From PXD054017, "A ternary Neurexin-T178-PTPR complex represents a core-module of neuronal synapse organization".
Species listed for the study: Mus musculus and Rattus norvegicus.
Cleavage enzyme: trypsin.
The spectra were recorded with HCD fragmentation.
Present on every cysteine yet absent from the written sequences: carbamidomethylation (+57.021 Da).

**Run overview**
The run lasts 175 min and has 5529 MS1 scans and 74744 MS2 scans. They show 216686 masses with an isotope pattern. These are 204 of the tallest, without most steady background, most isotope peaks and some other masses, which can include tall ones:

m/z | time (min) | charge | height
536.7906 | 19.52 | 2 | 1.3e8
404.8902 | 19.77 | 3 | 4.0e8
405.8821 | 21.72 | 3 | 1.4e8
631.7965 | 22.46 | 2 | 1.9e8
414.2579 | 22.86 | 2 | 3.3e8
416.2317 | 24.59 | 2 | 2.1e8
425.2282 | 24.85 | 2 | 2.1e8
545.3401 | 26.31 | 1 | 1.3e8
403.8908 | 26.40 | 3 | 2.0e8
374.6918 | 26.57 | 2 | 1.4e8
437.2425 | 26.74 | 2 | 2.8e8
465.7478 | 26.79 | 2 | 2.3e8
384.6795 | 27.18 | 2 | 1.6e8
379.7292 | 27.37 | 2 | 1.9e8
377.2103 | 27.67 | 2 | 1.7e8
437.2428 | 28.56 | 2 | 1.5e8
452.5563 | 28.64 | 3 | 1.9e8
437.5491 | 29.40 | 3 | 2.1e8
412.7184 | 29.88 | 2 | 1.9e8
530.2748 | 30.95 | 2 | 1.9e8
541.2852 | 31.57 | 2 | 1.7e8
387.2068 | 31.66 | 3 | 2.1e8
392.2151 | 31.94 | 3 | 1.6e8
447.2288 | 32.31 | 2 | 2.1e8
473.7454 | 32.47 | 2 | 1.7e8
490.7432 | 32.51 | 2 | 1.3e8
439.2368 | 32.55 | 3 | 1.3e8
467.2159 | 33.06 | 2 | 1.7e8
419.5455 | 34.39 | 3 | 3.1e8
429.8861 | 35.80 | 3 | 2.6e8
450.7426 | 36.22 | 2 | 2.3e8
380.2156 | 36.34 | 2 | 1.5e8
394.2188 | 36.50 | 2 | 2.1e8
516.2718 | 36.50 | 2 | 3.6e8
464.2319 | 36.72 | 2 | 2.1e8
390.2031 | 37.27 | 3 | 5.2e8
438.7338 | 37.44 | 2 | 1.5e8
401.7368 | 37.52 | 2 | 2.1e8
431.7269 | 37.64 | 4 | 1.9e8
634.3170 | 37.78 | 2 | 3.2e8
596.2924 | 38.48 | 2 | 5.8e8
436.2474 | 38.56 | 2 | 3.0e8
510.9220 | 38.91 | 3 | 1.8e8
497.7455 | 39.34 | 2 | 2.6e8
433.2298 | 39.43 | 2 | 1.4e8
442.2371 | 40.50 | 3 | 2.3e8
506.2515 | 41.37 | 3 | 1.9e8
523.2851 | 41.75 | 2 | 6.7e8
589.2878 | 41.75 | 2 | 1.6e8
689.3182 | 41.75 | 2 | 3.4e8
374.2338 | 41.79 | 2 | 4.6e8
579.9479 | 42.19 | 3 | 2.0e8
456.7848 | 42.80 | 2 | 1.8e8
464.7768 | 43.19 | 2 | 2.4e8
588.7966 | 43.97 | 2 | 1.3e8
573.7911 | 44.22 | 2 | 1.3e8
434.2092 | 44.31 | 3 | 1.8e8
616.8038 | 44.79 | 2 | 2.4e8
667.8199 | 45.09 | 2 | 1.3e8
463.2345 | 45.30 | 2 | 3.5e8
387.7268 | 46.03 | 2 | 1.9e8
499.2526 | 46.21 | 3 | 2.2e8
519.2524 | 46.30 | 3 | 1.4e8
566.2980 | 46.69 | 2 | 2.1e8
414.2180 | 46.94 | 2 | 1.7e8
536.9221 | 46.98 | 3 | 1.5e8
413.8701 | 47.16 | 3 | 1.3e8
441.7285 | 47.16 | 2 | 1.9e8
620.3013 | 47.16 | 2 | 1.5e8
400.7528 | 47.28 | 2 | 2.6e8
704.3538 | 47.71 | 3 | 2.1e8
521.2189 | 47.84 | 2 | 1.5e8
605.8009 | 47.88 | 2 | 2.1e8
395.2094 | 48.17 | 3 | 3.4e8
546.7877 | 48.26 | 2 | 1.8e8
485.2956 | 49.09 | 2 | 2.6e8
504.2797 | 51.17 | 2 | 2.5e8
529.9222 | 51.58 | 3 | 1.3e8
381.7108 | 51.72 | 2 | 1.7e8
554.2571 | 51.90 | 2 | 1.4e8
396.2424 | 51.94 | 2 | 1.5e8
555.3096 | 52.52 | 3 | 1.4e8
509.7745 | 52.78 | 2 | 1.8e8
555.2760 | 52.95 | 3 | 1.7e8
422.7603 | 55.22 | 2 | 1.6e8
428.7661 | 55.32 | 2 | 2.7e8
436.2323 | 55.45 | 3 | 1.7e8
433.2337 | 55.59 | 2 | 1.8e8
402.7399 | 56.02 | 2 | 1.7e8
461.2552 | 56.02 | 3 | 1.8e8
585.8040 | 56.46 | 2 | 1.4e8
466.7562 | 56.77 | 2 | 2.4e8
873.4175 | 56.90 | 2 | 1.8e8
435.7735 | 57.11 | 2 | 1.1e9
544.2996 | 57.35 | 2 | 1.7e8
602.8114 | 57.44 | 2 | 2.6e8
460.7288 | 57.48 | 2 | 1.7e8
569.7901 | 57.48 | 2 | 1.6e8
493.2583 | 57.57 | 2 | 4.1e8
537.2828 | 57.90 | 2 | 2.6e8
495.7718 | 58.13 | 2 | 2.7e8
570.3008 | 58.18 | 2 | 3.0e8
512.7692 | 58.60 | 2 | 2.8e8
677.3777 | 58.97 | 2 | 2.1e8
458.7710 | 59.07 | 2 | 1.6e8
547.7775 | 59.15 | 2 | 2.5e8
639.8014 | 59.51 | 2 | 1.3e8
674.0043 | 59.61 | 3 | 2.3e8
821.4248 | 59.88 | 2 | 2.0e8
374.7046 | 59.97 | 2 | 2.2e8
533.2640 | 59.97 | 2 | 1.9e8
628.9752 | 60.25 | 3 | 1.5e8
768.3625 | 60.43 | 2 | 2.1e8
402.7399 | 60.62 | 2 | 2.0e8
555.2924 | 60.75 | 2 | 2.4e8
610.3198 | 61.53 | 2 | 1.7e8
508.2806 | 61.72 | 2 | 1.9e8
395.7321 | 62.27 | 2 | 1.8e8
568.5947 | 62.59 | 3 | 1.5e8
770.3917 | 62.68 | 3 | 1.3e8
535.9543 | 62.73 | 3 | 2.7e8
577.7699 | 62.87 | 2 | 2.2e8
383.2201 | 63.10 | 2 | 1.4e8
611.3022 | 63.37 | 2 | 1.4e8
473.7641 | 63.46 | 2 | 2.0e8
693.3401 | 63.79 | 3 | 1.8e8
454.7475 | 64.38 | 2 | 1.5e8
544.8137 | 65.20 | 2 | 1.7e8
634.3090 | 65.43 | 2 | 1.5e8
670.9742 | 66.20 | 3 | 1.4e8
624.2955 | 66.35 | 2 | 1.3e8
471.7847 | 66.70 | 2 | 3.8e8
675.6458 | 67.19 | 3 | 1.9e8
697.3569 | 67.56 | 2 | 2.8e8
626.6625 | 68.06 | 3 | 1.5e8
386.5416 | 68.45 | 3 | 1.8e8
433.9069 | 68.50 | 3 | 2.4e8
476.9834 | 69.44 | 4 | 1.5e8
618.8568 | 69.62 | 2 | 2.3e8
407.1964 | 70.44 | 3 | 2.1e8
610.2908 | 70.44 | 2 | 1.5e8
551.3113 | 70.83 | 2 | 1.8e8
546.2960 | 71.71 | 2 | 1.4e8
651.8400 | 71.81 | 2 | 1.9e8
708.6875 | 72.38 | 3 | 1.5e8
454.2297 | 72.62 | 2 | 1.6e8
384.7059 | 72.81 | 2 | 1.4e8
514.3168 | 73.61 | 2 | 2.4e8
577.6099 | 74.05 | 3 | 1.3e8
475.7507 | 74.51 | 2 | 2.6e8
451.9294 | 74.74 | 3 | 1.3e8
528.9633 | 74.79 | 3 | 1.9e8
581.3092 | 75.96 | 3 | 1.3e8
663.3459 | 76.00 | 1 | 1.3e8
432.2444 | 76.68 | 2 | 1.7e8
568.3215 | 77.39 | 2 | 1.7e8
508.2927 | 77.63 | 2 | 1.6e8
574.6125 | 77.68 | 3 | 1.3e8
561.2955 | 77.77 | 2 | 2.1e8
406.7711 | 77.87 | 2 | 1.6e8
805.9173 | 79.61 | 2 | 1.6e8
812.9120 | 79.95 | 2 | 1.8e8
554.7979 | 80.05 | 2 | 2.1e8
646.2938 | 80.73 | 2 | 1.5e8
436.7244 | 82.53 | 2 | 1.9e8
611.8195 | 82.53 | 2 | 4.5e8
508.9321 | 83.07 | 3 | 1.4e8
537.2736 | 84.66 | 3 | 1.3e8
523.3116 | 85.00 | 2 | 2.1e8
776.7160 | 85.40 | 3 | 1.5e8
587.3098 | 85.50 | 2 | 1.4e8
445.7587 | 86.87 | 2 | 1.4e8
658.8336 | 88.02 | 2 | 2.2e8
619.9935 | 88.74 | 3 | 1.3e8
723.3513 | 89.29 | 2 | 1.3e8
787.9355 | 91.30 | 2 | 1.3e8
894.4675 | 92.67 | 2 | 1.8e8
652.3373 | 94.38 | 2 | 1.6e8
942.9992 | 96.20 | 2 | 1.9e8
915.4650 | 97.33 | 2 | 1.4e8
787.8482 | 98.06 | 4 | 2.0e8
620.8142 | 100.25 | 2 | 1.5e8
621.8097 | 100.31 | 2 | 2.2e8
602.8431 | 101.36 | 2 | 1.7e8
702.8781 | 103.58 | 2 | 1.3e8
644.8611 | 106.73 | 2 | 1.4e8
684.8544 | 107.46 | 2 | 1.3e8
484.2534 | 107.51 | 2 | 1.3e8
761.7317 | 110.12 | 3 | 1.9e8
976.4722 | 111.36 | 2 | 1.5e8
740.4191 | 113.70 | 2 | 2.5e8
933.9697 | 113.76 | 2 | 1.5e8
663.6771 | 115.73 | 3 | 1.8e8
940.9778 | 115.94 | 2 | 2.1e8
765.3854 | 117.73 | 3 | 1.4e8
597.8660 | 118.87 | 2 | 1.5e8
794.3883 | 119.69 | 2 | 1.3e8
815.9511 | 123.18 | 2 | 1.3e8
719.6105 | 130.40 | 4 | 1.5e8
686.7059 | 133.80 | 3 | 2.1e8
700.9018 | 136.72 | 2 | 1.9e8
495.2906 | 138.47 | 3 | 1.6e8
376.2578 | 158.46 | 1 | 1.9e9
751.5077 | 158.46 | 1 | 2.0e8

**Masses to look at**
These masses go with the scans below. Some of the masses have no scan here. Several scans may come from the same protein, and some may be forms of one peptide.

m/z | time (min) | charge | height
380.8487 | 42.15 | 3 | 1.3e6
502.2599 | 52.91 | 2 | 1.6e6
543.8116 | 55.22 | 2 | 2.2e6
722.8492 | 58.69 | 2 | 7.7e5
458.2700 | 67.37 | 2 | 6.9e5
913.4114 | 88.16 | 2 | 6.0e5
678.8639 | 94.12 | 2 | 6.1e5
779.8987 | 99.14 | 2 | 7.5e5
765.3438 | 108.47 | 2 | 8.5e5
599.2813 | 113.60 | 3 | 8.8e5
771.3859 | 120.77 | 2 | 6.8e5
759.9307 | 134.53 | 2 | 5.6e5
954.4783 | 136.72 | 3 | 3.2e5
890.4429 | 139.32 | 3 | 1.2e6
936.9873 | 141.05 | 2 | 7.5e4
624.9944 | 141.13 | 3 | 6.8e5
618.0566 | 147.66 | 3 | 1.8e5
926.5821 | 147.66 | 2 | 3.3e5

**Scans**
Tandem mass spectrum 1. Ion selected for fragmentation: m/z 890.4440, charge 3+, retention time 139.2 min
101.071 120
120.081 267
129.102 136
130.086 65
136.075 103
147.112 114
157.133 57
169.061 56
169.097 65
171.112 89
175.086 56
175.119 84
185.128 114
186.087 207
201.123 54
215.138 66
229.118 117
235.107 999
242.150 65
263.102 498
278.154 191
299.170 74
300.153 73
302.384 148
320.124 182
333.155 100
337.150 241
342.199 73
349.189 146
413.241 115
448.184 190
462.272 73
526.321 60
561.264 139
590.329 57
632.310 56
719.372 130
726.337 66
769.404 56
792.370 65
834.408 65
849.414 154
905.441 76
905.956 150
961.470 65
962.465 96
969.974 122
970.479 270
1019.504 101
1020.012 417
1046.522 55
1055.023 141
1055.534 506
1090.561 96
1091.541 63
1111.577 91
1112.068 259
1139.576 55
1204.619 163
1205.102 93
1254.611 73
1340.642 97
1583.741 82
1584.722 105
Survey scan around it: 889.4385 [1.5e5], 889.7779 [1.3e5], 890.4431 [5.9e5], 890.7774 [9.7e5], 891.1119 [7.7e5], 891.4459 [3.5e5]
Peaks accounted for: 147.112 (y(1)) | 278.154 (y(2)) | 349.189 (y(3)) | 462.272 (y(4)) | 590.329 (y(5)) | 719.372 (y(6)) | 834.408 (y(7)) | 962.465 (y(8)) | 1090.561 (y(9)) | 1340.642 (y(11)) | 1583.741 (y(13)) | 792.370 (y(13)^2+) | 905.441 (y(15)^2+) | 969.974 (y(16)^2+) | 1019.504 (y(17)^2+) | 1055.023 (y(18)^2+) | 1111.577 (y(19)^2+) | 263.102 (b(2)) | 320.124 (b(3)) | 448.184 (b(4)) | 561.264 (b(5)) | 632.310 (b(6)) | 129.102 (y(1)-18) | 130.086 (y(1)-17) | 726.337 (y(12)-17^2+) | 961.470 (y(16)-17^2+) | 1046.522 (y(18)-17^2+) | 235.107 (a(2)) | 157.133 (LA-28 internal) | 171.112 (AV internal) | 185.128 (LA internal) | 186.087 (GQ internal) | 201.123 (VE-28 internal) | 229.118 (VE internal) | 242.150 (QL internal) | 299.170 (GQL internal) | 300.153 (AVE internal) | 333.155 (FGQ internal) | 342.199 (VEL internal) | 413.241 (LAVE internal) | 101.071 (Q immonium) | 120.081 (F immonium) | 136.075 (Y immonium) | 905.956 (y(15)^2+ isotope) | 970.479 (y(16)^2+ isotope) | 1584.722 (y(13) isotope)
First choice: DFGQLAVELLDQSYKQDEQLAMK [0.99]
Source protein: Transient receptor potential cation channel subfamily M member 3 (Trpm3, J9SQF3)

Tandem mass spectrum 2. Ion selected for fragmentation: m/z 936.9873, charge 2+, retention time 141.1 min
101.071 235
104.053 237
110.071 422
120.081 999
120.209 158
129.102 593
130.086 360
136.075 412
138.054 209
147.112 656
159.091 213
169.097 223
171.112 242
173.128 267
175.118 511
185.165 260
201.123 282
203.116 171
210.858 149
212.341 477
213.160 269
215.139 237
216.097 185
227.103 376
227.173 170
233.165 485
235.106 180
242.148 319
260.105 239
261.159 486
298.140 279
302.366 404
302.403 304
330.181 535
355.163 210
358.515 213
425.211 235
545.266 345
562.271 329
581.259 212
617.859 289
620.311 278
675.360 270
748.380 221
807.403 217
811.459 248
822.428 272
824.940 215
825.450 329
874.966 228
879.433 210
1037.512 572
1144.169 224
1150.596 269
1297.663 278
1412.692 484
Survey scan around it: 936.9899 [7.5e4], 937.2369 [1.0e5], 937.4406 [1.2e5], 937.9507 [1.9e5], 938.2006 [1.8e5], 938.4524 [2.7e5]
Peaks accounted for: 175.118 (y(1)) | 425.211 (y(3)) | 562.271 (y(4)) | 675.360 (y(5)) | 822.428 (y(6)) | 1037.512 (y(8)) | 1150.596 (y(9)) | 1297.663 (y(10)) | 1412.692 (y(11)) | 261.159 (b(2)) | 330.181 (b(3)-18) | 233.165 (a(2)) | 110.071 (H immonium) | 120.081 (F immonium) | 136.075 (Y immonium)
First choice: FLSIDFLNTFLHSYR [0.99]
Source protein: Ras-specific guanine nucleotide-releasing factor 1 (Rasgrf1, P27671)

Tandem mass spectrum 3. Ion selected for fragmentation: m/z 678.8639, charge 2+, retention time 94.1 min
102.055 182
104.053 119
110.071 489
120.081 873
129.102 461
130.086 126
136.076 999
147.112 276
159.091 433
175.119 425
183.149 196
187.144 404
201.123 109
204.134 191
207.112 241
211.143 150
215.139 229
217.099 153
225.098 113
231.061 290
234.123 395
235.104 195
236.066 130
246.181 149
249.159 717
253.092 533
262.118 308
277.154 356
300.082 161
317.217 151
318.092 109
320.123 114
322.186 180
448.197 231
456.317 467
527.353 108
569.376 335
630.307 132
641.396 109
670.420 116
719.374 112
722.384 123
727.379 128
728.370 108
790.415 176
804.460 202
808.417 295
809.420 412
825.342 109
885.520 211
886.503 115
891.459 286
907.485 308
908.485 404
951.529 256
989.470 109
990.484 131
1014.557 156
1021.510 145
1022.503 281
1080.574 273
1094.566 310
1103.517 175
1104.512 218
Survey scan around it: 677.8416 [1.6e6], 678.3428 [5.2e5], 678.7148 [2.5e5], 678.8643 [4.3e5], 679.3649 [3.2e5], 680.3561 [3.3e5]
Peaks accounted for: 147.112 (y(1)) | 246.181 (y(2)) | 456.317 (y(4)) | 527.353 (y(5)) | 641.396 (y(6)) | 804.460 (y(7)) | 951.529 (y(8)) | 1080.574 (y(9)) | 277.154 (b(2)) | 129.102 (y(1)-18) | 130.086 (y(1)-17) | 249.159 (a(2)) | 102.055 (E immonium) | 120.081 (F immonium) | 136.076 (Y immonium)
First choice: IYEFYNAPIVK [0.99]
Source protein: Transient receptor potential cation channel subfamily M member 3 (Trpm3, J9SQF3)

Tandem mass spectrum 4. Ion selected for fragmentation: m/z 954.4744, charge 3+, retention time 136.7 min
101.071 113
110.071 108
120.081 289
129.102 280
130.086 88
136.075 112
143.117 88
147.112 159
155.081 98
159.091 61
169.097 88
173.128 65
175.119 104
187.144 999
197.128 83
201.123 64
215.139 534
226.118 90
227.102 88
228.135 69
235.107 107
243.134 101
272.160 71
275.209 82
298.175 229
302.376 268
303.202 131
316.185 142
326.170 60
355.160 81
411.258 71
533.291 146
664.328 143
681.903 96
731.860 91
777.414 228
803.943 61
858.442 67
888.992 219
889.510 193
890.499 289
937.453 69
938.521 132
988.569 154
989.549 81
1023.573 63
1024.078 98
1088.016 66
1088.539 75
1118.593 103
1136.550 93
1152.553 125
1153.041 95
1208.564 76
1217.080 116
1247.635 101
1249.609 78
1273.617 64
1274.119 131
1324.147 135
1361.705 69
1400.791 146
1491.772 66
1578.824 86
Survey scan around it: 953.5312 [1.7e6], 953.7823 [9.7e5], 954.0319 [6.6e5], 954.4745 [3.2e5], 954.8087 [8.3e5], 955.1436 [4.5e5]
Peaks accounted for: 147.112 (y(1)) | 303.202 (y(3)) | 533.291 (y(5)) | 664.328 (y(6)) | 777.414 (y(7)) | 890.499 (y(8)) | 989.549 (y(9)) | 1118.593 (y(10)) | 1247.635 (y(11)) | 1491.772 (y(13)) | 1578.824 (y(14)) | 858.442 (y(15)^2+) | 1088.016 (y(19)^2+) | 1152.553 (y(20)^2+) | 1217.080 (y(21)^2+) | 1273.617 (y(22)^2+) | 1324.147 (y(23)^2+) | 215.139 (b(2)) | 316.185 (b(3)) | 129.102 (y(1)-18) | 130.086 (y(1)-17) | 1208.564 (y(21)-17^2+) | 197.128 (b(2)-18) | 298.175 (b(3)-18) | 411.258 (b(4)-18) | 187.144 (a(2)) | 243.134 (LE internal) | 101.071 (Q immonium) | 110.071 (H immonium) | 1153.041 (y(20)^2+ isotope) | 1274.119 (y(22)^2+ isotope)
First choice: TLTLEETTEQHSMLEEVILMTEGVK [0.99]
Source protein: Ras-specific guanine nucleotide-releasing factor 1 (Rasgrf1, P27671)

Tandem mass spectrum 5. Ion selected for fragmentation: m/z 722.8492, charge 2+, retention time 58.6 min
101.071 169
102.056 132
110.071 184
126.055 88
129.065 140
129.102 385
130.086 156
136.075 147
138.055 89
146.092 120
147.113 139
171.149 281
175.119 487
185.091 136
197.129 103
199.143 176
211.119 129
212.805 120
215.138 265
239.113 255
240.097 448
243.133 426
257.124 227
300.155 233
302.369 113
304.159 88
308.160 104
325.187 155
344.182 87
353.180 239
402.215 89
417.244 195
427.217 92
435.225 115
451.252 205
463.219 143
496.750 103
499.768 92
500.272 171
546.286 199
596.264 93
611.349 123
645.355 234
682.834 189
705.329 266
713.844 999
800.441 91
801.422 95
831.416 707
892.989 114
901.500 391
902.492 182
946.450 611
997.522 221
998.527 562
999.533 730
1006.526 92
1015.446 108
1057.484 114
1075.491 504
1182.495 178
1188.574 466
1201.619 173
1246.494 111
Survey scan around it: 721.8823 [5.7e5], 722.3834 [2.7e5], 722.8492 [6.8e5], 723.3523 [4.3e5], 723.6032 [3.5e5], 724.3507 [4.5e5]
Peaks accounted for: 175.119 (y(1)) | 304.159 (y(2)) | 417.244 (y(3)) | 546.286 (y(4)) | 645.355 (y(5)) | 831.416 (y(7)) | 946.450 (y(8)) | 1075.491 (y(9)) | 1188.574 (y(10)) | 257.124 (b(2)) | 1057.484 (y(9)-18) | 239.113 (b(2)-18) | 240.097 (b(2)-17) | 353.180 (b(3)-17) | 596.264 (b(5)-18) | 101.071 (a(1)) | 713.844 (prec-18^2+) | 215.138 (LE-28 internal) | 243.133 (LE internal) | 102.056 (E immonium)
First choice: QQLEDGEVEIER [0.99]
Source protein: Ras-specific guanine nucleotide-releasing factor 1 (Rasgrf1, P27671)

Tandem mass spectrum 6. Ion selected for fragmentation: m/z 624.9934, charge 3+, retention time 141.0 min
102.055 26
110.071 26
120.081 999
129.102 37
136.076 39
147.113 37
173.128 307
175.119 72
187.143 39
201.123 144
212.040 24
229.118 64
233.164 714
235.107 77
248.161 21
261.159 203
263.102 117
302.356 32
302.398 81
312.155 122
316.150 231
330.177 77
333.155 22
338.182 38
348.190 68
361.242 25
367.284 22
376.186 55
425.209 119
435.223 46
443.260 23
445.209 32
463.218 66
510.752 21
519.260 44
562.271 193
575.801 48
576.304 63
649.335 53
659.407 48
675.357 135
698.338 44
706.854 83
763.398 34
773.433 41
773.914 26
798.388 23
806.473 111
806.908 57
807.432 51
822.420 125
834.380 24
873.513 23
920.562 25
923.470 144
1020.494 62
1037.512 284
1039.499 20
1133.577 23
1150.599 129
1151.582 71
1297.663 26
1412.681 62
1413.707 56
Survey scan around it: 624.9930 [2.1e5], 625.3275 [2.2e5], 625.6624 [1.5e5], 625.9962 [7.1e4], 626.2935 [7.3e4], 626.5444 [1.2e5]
The same neutral mass as scan 2, in a different charge state and at about the same time. Recurring here: that scan's y(3), y(4), y(5), y(6), y(8), y(9), y(10) and y(11).
Peaks accounted for: 175.119 (y(1)) | 338.182 (y(2)) | 425.209 (y(3)) | 562.271 (y(4)) | 675.357 (y(5)) | 822.420 (y(6)) | 923.470 (y(7)) | 1037.512 (y(8)) | 519.260 (y(8)^2+) | 1150.599 (y(9)) | 575.801 (y(9)^2+) | 1297.663 (y(10)) | 649.335 (y(10)^2+) | 1412.681 (y(11)) | 706.854 (y(11)^2+) | 763.398 (y(12)^2+) | 806.908 (y(13)^2+) | 261.159 (b(2)) | 348.190 (b(3)) | 576.304 (b(5)) | 1020.494 (y(8)-17) | 510.752 (y(8)-17^2+) | 1133.577 (y(9)-17) | 698.338 (y(11)-17^2+) | 798.388 (y(13)-17^2+) | 330.177 (b(3)-18) | 443.260 (b(4)-18) | 233.164 (a(2)) | 173.128 (LS-28 internal) | 201.123 (LS internal) | 229.118 (ID internal) | 235.107 (DF-28 internal) | 263.102 (DF internal) | 316.150 (SID internal) | 376.186 (IDF internal) | 463.218 (SIDF internal) | 110.071 (H immonium) | 120.081 (F immonium) | 136.076 (Y immonium) | 1413.707 (y(11) isotope)
First choice: FLSIDFLNTFLHSYR [0.99]
Source protein: Ras-specific guanine nucleotide-releasing factor 1 (Rasgrf1, P27671)

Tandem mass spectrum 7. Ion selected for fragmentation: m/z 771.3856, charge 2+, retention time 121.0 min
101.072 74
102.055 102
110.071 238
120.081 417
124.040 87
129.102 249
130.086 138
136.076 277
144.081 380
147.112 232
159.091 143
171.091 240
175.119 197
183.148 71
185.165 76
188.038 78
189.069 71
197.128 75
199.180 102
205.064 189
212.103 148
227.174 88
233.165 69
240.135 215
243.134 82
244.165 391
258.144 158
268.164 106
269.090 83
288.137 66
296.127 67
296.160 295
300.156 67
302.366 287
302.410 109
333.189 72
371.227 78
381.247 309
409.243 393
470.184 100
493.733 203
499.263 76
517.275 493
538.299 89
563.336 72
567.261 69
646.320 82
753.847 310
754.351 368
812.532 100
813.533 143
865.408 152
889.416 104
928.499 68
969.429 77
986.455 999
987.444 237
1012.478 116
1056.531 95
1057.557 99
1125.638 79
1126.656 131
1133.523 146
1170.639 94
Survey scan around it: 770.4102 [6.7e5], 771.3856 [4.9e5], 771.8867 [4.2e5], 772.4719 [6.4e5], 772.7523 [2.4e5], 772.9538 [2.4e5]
Peaks accounted for: 147.112 (y(1)) | 333.189 (y(2)) | 517.275 (y(4)) | 646.320 (y(5)) | 889.416 (y(7)) | 986.455 (y(8)) | 493.733 (y(8)^2+) | 1133.523 (y(9)) | 567.261 (y(9)^2+) | 296.160 (b(3)) | 409.243 (b(4)) | 129.102 (y(1)-18) | 130.086 (y(1)-17) | 499.263 (y(4)-18) | 969.429 (y(8)-17) | 538.299 (b(5)-18) | 268.164 (a(3)) | 381.247 (a(4)) | 470.184 (PNEE internal) | 101.072 (Q immonium) | 102.055 (E immonium) | 120.081 (F immonium) | 159.091 (W immonium) | 987.444 (y(8) isotope)
First choice: [Gln->pyro-Glu]-QAILFPNEEPSWK [0.99]
Source protein: Transient receptor potential cation channel subfamily M member 3 (Trpm3, J9SQF3)

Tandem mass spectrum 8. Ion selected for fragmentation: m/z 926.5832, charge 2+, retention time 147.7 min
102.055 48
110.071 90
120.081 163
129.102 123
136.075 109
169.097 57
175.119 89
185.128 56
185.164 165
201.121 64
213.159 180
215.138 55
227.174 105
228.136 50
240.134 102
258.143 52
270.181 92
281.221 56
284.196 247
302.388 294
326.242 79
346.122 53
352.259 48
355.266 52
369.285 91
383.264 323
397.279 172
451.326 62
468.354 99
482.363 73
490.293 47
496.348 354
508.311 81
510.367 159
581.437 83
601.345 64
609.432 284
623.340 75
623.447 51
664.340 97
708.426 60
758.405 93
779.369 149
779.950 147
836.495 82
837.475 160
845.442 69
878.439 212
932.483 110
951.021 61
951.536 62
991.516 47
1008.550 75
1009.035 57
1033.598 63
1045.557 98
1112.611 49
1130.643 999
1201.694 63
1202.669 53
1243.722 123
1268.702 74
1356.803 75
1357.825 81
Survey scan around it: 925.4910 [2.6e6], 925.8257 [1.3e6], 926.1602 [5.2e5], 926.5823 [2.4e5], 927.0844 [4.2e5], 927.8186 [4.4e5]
Peaks accounted for: 623.340 (y(5)) | 1033.598 (y(9)) | 1130.643 (y(10)) | 1243.722 (y(11)) | 1356.803 (y(12)) | 213.159 (b(2)) | 326.242 (b(3)) | 383.264 (b(4)) | 496.348 (b(5)) | 609.432 (b(6)) | 129.102 (y(1)-18) | 1112.611 (y(10)-18) | 185.164 (a(2)) | 355.266 (a(4)) | 468.354 (a(5)) | 581.437 (a(6)) | 284.196 (ILG internal) | 397.279 (ILGI internal) | 508.311 (PPSIL internal) | 102.055 (E immonium) | 120.081 (F immonium) | 1357.825 (y(12) isotope)
First choice: VILGILLPPSILSLEFK [0.99]
Source protein: Transient receptor potential cation channel subfamily M member 3 (Trpm3, J9SQF3)

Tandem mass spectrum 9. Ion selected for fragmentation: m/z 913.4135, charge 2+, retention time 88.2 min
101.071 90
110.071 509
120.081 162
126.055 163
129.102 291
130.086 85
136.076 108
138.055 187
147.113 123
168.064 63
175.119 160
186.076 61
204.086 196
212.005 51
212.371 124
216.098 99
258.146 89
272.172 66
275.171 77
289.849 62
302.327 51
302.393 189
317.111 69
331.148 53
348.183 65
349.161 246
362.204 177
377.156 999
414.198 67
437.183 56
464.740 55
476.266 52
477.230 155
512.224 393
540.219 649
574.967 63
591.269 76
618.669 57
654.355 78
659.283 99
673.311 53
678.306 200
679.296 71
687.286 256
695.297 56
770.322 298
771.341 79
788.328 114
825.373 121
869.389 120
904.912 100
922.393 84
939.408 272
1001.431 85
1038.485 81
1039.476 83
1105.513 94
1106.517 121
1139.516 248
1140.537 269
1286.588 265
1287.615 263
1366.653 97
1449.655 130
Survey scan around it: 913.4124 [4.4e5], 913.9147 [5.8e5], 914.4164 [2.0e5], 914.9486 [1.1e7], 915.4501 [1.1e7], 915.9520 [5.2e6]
Peaks accounted for: 147.113 (y(1)) | 275.171 (y(2)) | 362.204 (y(3)) | 477.230 (y(4)) | 591.269 (y(5)) | 678.306 (y(6)) | 825.373 (y(7)) | 939.408 (y(8)) | 1038.485 (y(9)) | 1139.516 (y(10)) | 1286.588 (y(11)) | 1449.655 (y(12)) | 377.156 (b(3)) | 540.219 (b(4)) | 687.286 (b(5)) | 788.328 (b(6)) | 1001.431 (b(8)) | 129.102 (y(1)-18) | 130.086 (y(1)-17) | 258.146 (y(2)-17) | 922.393 (y(8)-17) | 770.322 (b(6)-18) | 869.389 (b(7)-18) | 349.161 (a(3)) | 512.224 (a(4)) | 659.283 (a(5)) | 904.912 (prec-17^2+) | 216.098 (SQ internal) | 317.111 (SND internal) | 101.071 (Q immonium) | 110.071 (H immonium) | 120.081 (F immonium) | 136.076 (Y immonium) | 1039.476 (y(9) isotope) | 1140.537 (y(10) isotope)
First choice: [Gln->pyro-Glu]-QQHYFTVNFSNDSQK [0.99]
Source protein: Ras-specific guanine nucleotide-releasing factor 1 (Rasgrf1, P27671)

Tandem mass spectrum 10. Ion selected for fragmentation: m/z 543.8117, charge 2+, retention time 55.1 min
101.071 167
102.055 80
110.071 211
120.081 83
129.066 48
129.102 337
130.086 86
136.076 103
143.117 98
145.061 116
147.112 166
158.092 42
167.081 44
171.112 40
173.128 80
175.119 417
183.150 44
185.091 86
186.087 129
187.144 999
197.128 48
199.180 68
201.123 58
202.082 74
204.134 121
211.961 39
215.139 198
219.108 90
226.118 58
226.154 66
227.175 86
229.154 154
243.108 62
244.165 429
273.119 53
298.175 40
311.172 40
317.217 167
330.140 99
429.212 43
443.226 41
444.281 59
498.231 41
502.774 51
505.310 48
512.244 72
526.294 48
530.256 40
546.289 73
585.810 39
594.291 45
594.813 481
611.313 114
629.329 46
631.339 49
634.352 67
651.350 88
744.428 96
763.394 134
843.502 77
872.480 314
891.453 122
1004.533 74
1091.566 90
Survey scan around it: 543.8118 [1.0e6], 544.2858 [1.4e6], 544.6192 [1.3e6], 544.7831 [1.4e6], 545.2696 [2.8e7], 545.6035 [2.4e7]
Peaks accounted for: 147.112 (y(1)) | 244.165 (y(2)) | 444.281 (y(4)) | 872.480 (y(8)) | 215.139 (b(2)) | 530.256 (b(5)) | 129.102 (y(1)-18) | 130.086 (y(1)-17) | 226.154 (y(2)-18) | 197.128 (b(2)-18) | 512.244 (b(5)-18) | 187.144 (a(2)) | 298.175 (TVP internal) | 429.212 (LSNN internal) | 443.226 (NNIT internal)
First choice: TLSNNITVPK [0.99]
Source protein: Transient receptor potential cation channel subfamily M member 3 (Trpm3, J9SQF3)

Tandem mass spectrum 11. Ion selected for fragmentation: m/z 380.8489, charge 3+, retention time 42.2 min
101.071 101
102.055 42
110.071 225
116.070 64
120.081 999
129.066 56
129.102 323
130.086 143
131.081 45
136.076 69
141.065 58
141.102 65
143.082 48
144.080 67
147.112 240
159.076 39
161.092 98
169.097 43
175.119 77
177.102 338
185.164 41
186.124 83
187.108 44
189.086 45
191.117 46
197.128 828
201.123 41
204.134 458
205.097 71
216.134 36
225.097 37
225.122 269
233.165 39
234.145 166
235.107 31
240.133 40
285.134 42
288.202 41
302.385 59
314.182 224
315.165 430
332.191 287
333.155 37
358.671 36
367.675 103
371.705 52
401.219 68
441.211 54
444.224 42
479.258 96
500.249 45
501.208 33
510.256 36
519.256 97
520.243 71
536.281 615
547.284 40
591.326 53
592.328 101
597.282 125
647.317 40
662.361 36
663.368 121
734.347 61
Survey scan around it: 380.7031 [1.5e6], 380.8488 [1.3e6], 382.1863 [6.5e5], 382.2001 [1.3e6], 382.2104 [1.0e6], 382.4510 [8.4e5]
Peaks accounted for: 147.112 (y(1)) | 234.145 (y(2)) | 510.256 (y(4)) | 597.282 (y(5)) | 734.347 (y(6)) | 367.675 (y(6)^2+) | 441.211 (y(7)^2+) | 520.243 (y(9)^2+) | 189.086 (b(2)) | 129.102 (y(1)-18) | 130.086 (y(1)-17) | 216.134 (y(2)-18) | 358.671 (y(6)-18^2+) | 161.092 (a(2)) | 501.208 (HSFE internal) | 102.055 (E immonium) | 110.071 (H immonium) | 120.081 (F immonium)
First choice: TSAFHSFESK [0.99]
Source protein: Transient receptor potential cation channel subfamily M member 3 (Trpm3, J9SQF3)

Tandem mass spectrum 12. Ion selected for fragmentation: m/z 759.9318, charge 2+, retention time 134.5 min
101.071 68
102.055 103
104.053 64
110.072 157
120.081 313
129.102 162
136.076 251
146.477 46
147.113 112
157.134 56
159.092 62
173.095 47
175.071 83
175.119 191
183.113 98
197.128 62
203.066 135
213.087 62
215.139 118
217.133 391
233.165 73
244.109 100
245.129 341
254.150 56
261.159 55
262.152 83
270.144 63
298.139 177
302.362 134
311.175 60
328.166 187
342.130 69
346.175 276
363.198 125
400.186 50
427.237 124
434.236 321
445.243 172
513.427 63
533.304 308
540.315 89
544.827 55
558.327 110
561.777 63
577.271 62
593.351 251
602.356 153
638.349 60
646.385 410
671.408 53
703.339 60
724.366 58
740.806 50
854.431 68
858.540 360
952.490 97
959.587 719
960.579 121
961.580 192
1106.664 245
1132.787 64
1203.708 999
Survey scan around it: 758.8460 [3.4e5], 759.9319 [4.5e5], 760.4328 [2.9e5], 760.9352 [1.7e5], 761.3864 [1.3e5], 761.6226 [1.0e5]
Peaks accounted for: 175.119 (y(1)) | 363.198 (y(3)) | 434.236 (y(4)) | 533.304 (y(5)) | 646.385 (y(6)) | 858.540 (y(8)) | 959.587 (y(9)) | 1106.664 (y(10)) | 1203.708 (y(11)) | 602.356 (y(11)^2+) | 203.066 (b(2)) | 346.175 (y(3)-17) | 544.827 (y(10)-18^2+) | 593.351 (y(11)-18^2+) | 298.139 (b(3)-18) | 175.071 (a(2)) | 217.133 (PF-28 internal) | 245.129 (PF internal) | 445.243 (SLPF internal) | 558.327 (PFTVI internal) | 671.408 (PFTVIL internal) | 120.081 (F immonium) | 960.579 (y(9) isotope)
First choice: DSLPFTVILVASTR [0.99]
Source protein: Ras-specific guanine nucleotide-releasing factor 1 (Rasgrf1, P27671)

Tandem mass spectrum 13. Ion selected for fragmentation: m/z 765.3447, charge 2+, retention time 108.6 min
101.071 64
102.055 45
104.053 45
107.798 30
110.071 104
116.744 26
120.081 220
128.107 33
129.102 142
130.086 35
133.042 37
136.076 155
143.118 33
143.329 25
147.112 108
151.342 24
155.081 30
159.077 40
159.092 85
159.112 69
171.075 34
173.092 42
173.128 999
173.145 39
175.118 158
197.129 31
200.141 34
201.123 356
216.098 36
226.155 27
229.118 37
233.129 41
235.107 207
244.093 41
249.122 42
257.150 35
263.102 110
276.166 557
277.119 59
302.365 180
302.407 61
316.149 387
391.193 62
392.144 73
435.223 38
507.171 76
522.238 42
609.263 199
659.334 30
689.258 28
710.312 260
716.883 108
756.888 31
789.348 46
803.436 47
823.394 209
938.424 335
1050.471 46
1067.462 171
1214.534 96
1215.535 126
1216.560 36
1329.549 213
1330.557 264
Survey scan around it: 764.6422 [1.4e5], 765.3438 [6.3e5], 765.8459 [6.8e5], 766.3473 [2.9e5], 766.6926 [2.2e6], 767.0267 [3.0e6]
Peaks accounted for: 175.118 (y(1)) | 276.166 (y(2)) | 391.193 (y(3)) | 522.238 (y(4)) | 609.263 (y(5)) | 710.312 (y(6)) | 823.394 (y(7)) | 938.424 (y(8)) | 1067.462 (y(9)) | 1214.534 (y(10)) | 1329.549 (y(11)) | 201.123 (b(2)) | 316.149 (b(3)) | 173.128 (a(2)) | 229.118 (ID internal) | 235.107 (DF-28 internal) | 249.122 (FE-28 internal) | 263.102 (DF internal) | 277.119 (FE internal) | 392.144 (DFE internal) | 507.171 (DFED internal) | 102.055 (E immonium) | 104.053 (M immonium) | 120.081 (F immonium) | 1215.535 (y(10) isotope) | 1330.557 (y(11) isotope)
First choice: SIDFEDLTSMDTR [0.99]
Source protein: Transient receptor potential cation channel subfamily M member 3 (Trpm3, J9SQF3)

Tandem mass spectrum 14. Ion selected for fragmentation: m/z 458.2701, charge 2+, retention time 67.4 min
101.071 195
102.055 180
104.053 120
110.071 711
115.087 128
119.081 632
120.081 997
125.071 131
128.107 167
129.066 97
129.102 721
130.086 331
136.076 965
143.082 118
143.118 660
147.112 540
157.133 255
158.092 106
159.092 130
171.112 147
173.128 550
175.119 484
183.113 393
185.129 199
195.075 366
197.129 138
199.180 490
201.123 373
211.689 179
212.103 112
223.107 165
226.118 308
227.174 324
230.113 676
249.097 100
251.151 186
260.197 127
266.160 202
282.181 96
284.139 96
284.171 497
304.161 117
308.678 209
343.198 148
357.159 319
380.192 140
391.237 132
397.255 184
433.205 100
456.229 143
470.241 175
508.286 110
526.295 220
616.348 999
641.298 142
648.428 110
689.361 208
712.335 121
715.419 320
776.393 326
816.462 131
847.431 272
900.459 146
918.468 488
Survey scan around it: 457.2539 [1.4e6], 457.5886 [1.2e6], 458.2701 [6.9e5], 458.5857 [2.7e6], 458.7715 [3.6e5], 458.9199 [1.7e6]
Peaks accounted for: 147.112 (y(1)) | 260.197 (y(2)) | 391.237 (y(3)) | 616.348 (y(5)) | 308.678 (y(5)^2+) | 715.419 (y(6)) | 816.462 (y(7)) | 201.123 (b(2)) | 129.102 (y(1)-18) | 130.086 (y(1)-17) | 183.113 (b(2)-18) | 282.181 (b(3)-18) | 173.128 (a(2)) | 357.159 (PQM internal) | 456.229 (VPQM internal) | 470.241 (PQMI internal) | 101.071 (Q immonium) | 104.053 (M immonium)
First choice: VTVPQMIK [0.99]
Source protein: Ras-specific guanine nucleotide-releasing factor 1 (Rasgrf1, P27671)
Probable second peptide in the scan: TQILAASYELHK/3 at m/z 458.59, with 230.113 (b(2)) | 284.171 (y(2)) | 343.198 (b(3)) | 397.255 (y(3)) | 526.295 (y(4)) | 689.361 (y(5)) | 776.393 (y(6)) | 847.431 (y(7)) | 918.468 (y(8))

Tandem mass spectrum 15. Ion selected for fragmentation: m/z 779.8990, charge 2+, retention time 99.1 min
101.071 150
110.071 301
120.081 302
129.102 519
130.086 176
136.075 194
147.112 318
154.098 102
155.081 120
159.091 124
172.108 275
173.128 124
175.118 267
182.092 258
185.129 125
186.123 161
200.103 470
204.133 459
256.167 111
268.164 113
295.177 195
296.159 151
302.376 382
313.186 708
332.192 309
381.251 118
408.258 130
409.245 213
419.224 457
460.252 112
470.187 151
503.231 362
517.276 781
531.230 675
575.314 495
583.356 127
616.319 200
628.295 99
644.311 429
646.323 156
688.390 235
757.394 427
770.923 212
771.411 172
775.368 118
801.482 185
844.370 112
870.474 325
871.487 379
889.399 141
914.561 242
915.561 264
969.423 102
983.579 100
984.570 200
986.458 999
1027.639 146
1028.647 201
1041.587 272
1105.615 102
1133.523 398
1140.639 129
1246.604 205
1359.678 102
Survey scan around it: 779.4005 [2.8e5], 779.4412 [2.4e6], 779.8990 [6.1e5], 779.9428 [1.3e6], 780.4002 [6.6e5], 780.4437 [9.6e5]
Compared with scan 7, the neutral mass is about 17.03 Da heavier. The peaks in common include scan 7's y(1), y(4), y(5), y(7), y(8) and y(9). Shifted by that mass: scan 7's b(3) to 313.186.
Peaks accounted for: 147.112 (y(1)) | 517.276 (y(4)) | 646.323 (y(5)) | 775.368 (y(6)) | 889.399 (y(7)) | 986.458 (y(8)) | 1133.523 (y(9)) | 1246.604 (y(10)) | 1359.678 (y(11)) | 200.103 (b(2)) | 313.186 (b(3)) | 129.102 (y(1)-18) | 130.086 (y(1)-17) | 628.295 (y(5)-18) | 969.423 (y(8)-17) | 182.092 (b(2)-18) | 295.177 (b(3)-18) | 296.159 (b(3)-17) | 408.258 (b(4)-18) | 409.245 (b(4)-17) | 101.071 (a(1)) | 172.108 (a(2)) | 185.129 (AI internal) | 470.187 (PNEE internal) | 120.081 (F immonium) | 159.091 (W immonium)
First choice: QAILFPNEEPSWK [0.99]
Source protein: Transient receptor potential cation channel subfamily M member 3 (Trpm3, J9SQF3)

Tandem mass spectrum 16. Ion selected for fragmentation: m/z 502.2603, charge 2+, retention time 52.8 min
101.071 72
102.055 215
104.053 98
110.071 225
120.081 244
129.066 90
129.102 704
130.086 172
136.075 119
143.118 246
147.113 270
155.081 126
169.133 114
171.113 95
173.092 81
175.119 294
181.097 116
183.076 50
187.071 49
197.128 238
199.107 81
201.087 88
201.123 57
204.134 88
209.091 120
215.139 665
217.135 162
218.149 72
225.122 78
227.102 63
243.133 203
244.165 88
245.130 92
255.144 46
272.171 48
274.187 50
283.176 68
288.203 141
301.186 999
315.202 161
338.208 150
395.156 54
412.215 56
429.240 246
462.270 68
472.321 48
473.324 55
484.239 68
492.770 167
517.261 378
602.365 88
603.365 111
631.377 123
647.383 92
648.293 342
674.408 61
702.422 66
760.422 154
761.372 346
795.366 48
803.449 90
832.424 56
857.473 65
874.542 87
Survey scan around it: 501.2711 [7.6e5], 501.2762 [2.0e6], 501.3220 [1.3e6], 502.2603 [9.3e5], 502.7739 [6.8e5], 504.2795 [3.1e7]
Peaks accounted for: 147.113 (y(1)) | 204.134 (y(2)) | 301.186 (y(3)) | 517.261 (y(5)) | 243.133 (b(2)) | 129.102 (y(1)-18) | 130.086 (y(1)-17) | 283.176 (y(3)-18) | 412.215 (y(4)-18) | 225.122 (b(2)-18) | 338.208 (b(3)-18) | 102.055 (a(1)) | 215.139 (a(2)) | 155.081 (PG internal) | 199.107 (EP-28 internal) | 209.091 (EP-18 internal) | 217.135 (LM-28 internal) | 227.102 (EP internal) | 245.130 (LM internal) | 104.053 (M immonium)
First choice: EILMSEPGK [0.99]
Source protein: Transient receptor potential cation channel subfamily M member 3 (Trpm3, J9SQF3) (or a close relative)

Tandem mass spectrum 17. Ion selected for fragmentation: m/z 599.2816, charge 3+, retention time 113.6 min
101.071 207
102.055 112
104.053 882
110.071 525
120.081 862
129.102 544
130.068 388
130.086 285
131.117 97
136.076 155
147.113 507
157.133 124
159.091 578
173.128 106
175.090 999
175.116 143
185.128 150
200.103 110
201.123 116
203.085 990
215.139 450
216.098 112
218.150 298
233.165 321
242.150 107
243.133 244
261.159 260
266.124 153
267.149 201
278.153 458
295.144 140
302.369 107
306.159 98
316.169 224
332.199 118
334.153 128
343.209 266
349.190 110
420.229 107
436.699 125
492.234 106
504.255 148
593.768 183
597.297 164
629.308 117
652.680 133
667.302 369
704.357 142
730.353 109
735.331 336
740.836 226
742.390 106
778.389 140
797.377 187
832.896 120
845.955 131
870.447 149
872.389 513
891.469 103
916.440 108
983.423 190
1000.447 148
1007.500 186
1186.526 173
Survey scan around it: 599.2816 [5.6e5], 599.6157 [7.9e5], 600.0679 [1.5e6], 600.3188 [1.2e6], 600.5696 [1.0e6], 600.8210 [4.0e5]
Peaks accounted for: 147.113 (y(1)) | 218.150 (y(2)) | 349.190 (y(3)) | 420.229 (y(4)) | 735.331 (y(7)) | 872.389 (y(8)) | 436.699 (y(8)^2+) | 1000.447 (y(9)) | 1186.526 (y(10)) | 593.768 (y(10)^2+) | 667.302 (y(11)^2+) | 740.836 (y(12)^2+) | 797.377 (y(13)^2+) | 832.896 (y(14)^2+) | 203.085 (b(2)) | 316.169 (b(3)) | 129.102 (y(1)-18) | 130.086 (y(1)-17) | 201.123 (y(2)-17) | 983.423 (y(9)-17) | 175.090 (a(2)) | 157.133 (AL-28 internal) | 185.128 (AL internal) | 233.165 (LF-28 internal) | 261.159 (LF internal) | 266.124 (QH internal) | 267.149 (FF-28 internal) | 295.144 (FF internal) | 306.159 (FW-28 internal) | 332.199 (ALF internal) | 334.153 (FW internal) | 101.071 (Q immonium) | 102.055 (E immonium) | 104.053 (M immonium) | 110.071 (H immonium) | 120.081 (F immonium) | 159.091 (W immonium)
First choice: MALFFWQHGEEAMAK [0.99]
Source protein: Transient receptor potential cation channel subfamily M member 3 (Trpm3, J9SQF3)
Probable second peptide in the scan: LEAQHQALVTLWHQLHVDMK/4 at m/z 600.07, with 243.133 (b(2)) | 278.153 (y(2)) | 629.308 (y(5)) | 742.390 (y(6)) | 778.389 (b(7)) | 870.447 (y(7)) | 891.469 (b(8)) | 1007.500 (y(8))

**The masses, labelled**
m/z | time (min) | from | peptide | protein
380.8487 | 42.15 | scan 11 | TSAFHSFESK | Trpm3
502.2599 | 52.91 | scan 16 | EILMSEPGK | Trpm3 (or a close relative)
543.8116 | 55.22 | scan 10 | TLSNNITVPK | Trpm3
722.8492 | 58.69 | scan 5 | QQLEDGEVEIER | Rasgrf1
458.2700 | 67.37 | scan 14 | VTVPQMIK | Rasgrf1
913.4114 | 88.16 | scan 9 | [Gln->pyro-Glu]-QQHYFTVNFSNDSQK | Rasgrf1
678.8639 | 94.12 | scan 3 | IYEFYNAPIVK | Trpm3
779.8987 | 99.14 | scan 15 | QAILFPNEEPSWK | Trpm3
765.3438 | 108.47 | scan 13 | SIDFEDLTSMDTR | Trpm3
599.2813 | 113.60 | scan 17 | MALFFWQHGEEAMAK | Trpm3
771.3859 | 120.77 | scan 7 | [Gln->pyro-Glu]-QAILFPNEEPSWK | Trpm3
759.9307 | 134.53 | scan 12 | DSLPFTVILVASTR | Rasgrf1
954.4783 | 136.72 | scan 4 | TLTLEETTEQHSMLEEVILMTEGVK | Rasgrf1
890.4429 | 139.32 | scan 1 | DFGQLAVELLDQSYKQDEQLAMK | Trpm3
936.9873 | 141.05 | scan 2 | FLSIDFLNTFLHSYR | Rasgrf1
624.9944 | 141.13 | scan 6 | FLSIDFLNTFLHSYR | Rasgrf1
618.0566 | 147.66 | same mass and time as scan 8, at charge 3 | VILGILLPPSILSLEFK | Trpm3
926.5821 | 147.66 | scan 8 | VILGILLPPSILSLEFK | Trpm3

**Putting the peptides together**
- Scans 1, 3, 7, 8, 10, 11, 13, 15, 16 and 17: 9 peptides of Transient receptor potential cation channel subfamily M member 3 (Trpm3, J9SQF3). These scans cover residues 676-690, 724-746, 800-816, 887-897, 945-953, 1052-1064, 1483-1495, 1647-1656 and 1721-1730 of its 1732 residues. 1 of the peptides could also come from a close relative.
- Scans 2, 4, 5, 6, 9, 12 and 14: 6 peptides of Ras-specific guanine nucleotide-releasing factor 1 (Rasgrf1, P27671). These scans cover residues 92-106, 163-174, 560-573, 606-613, 656-670 and 995-1019 of its 1262 residues.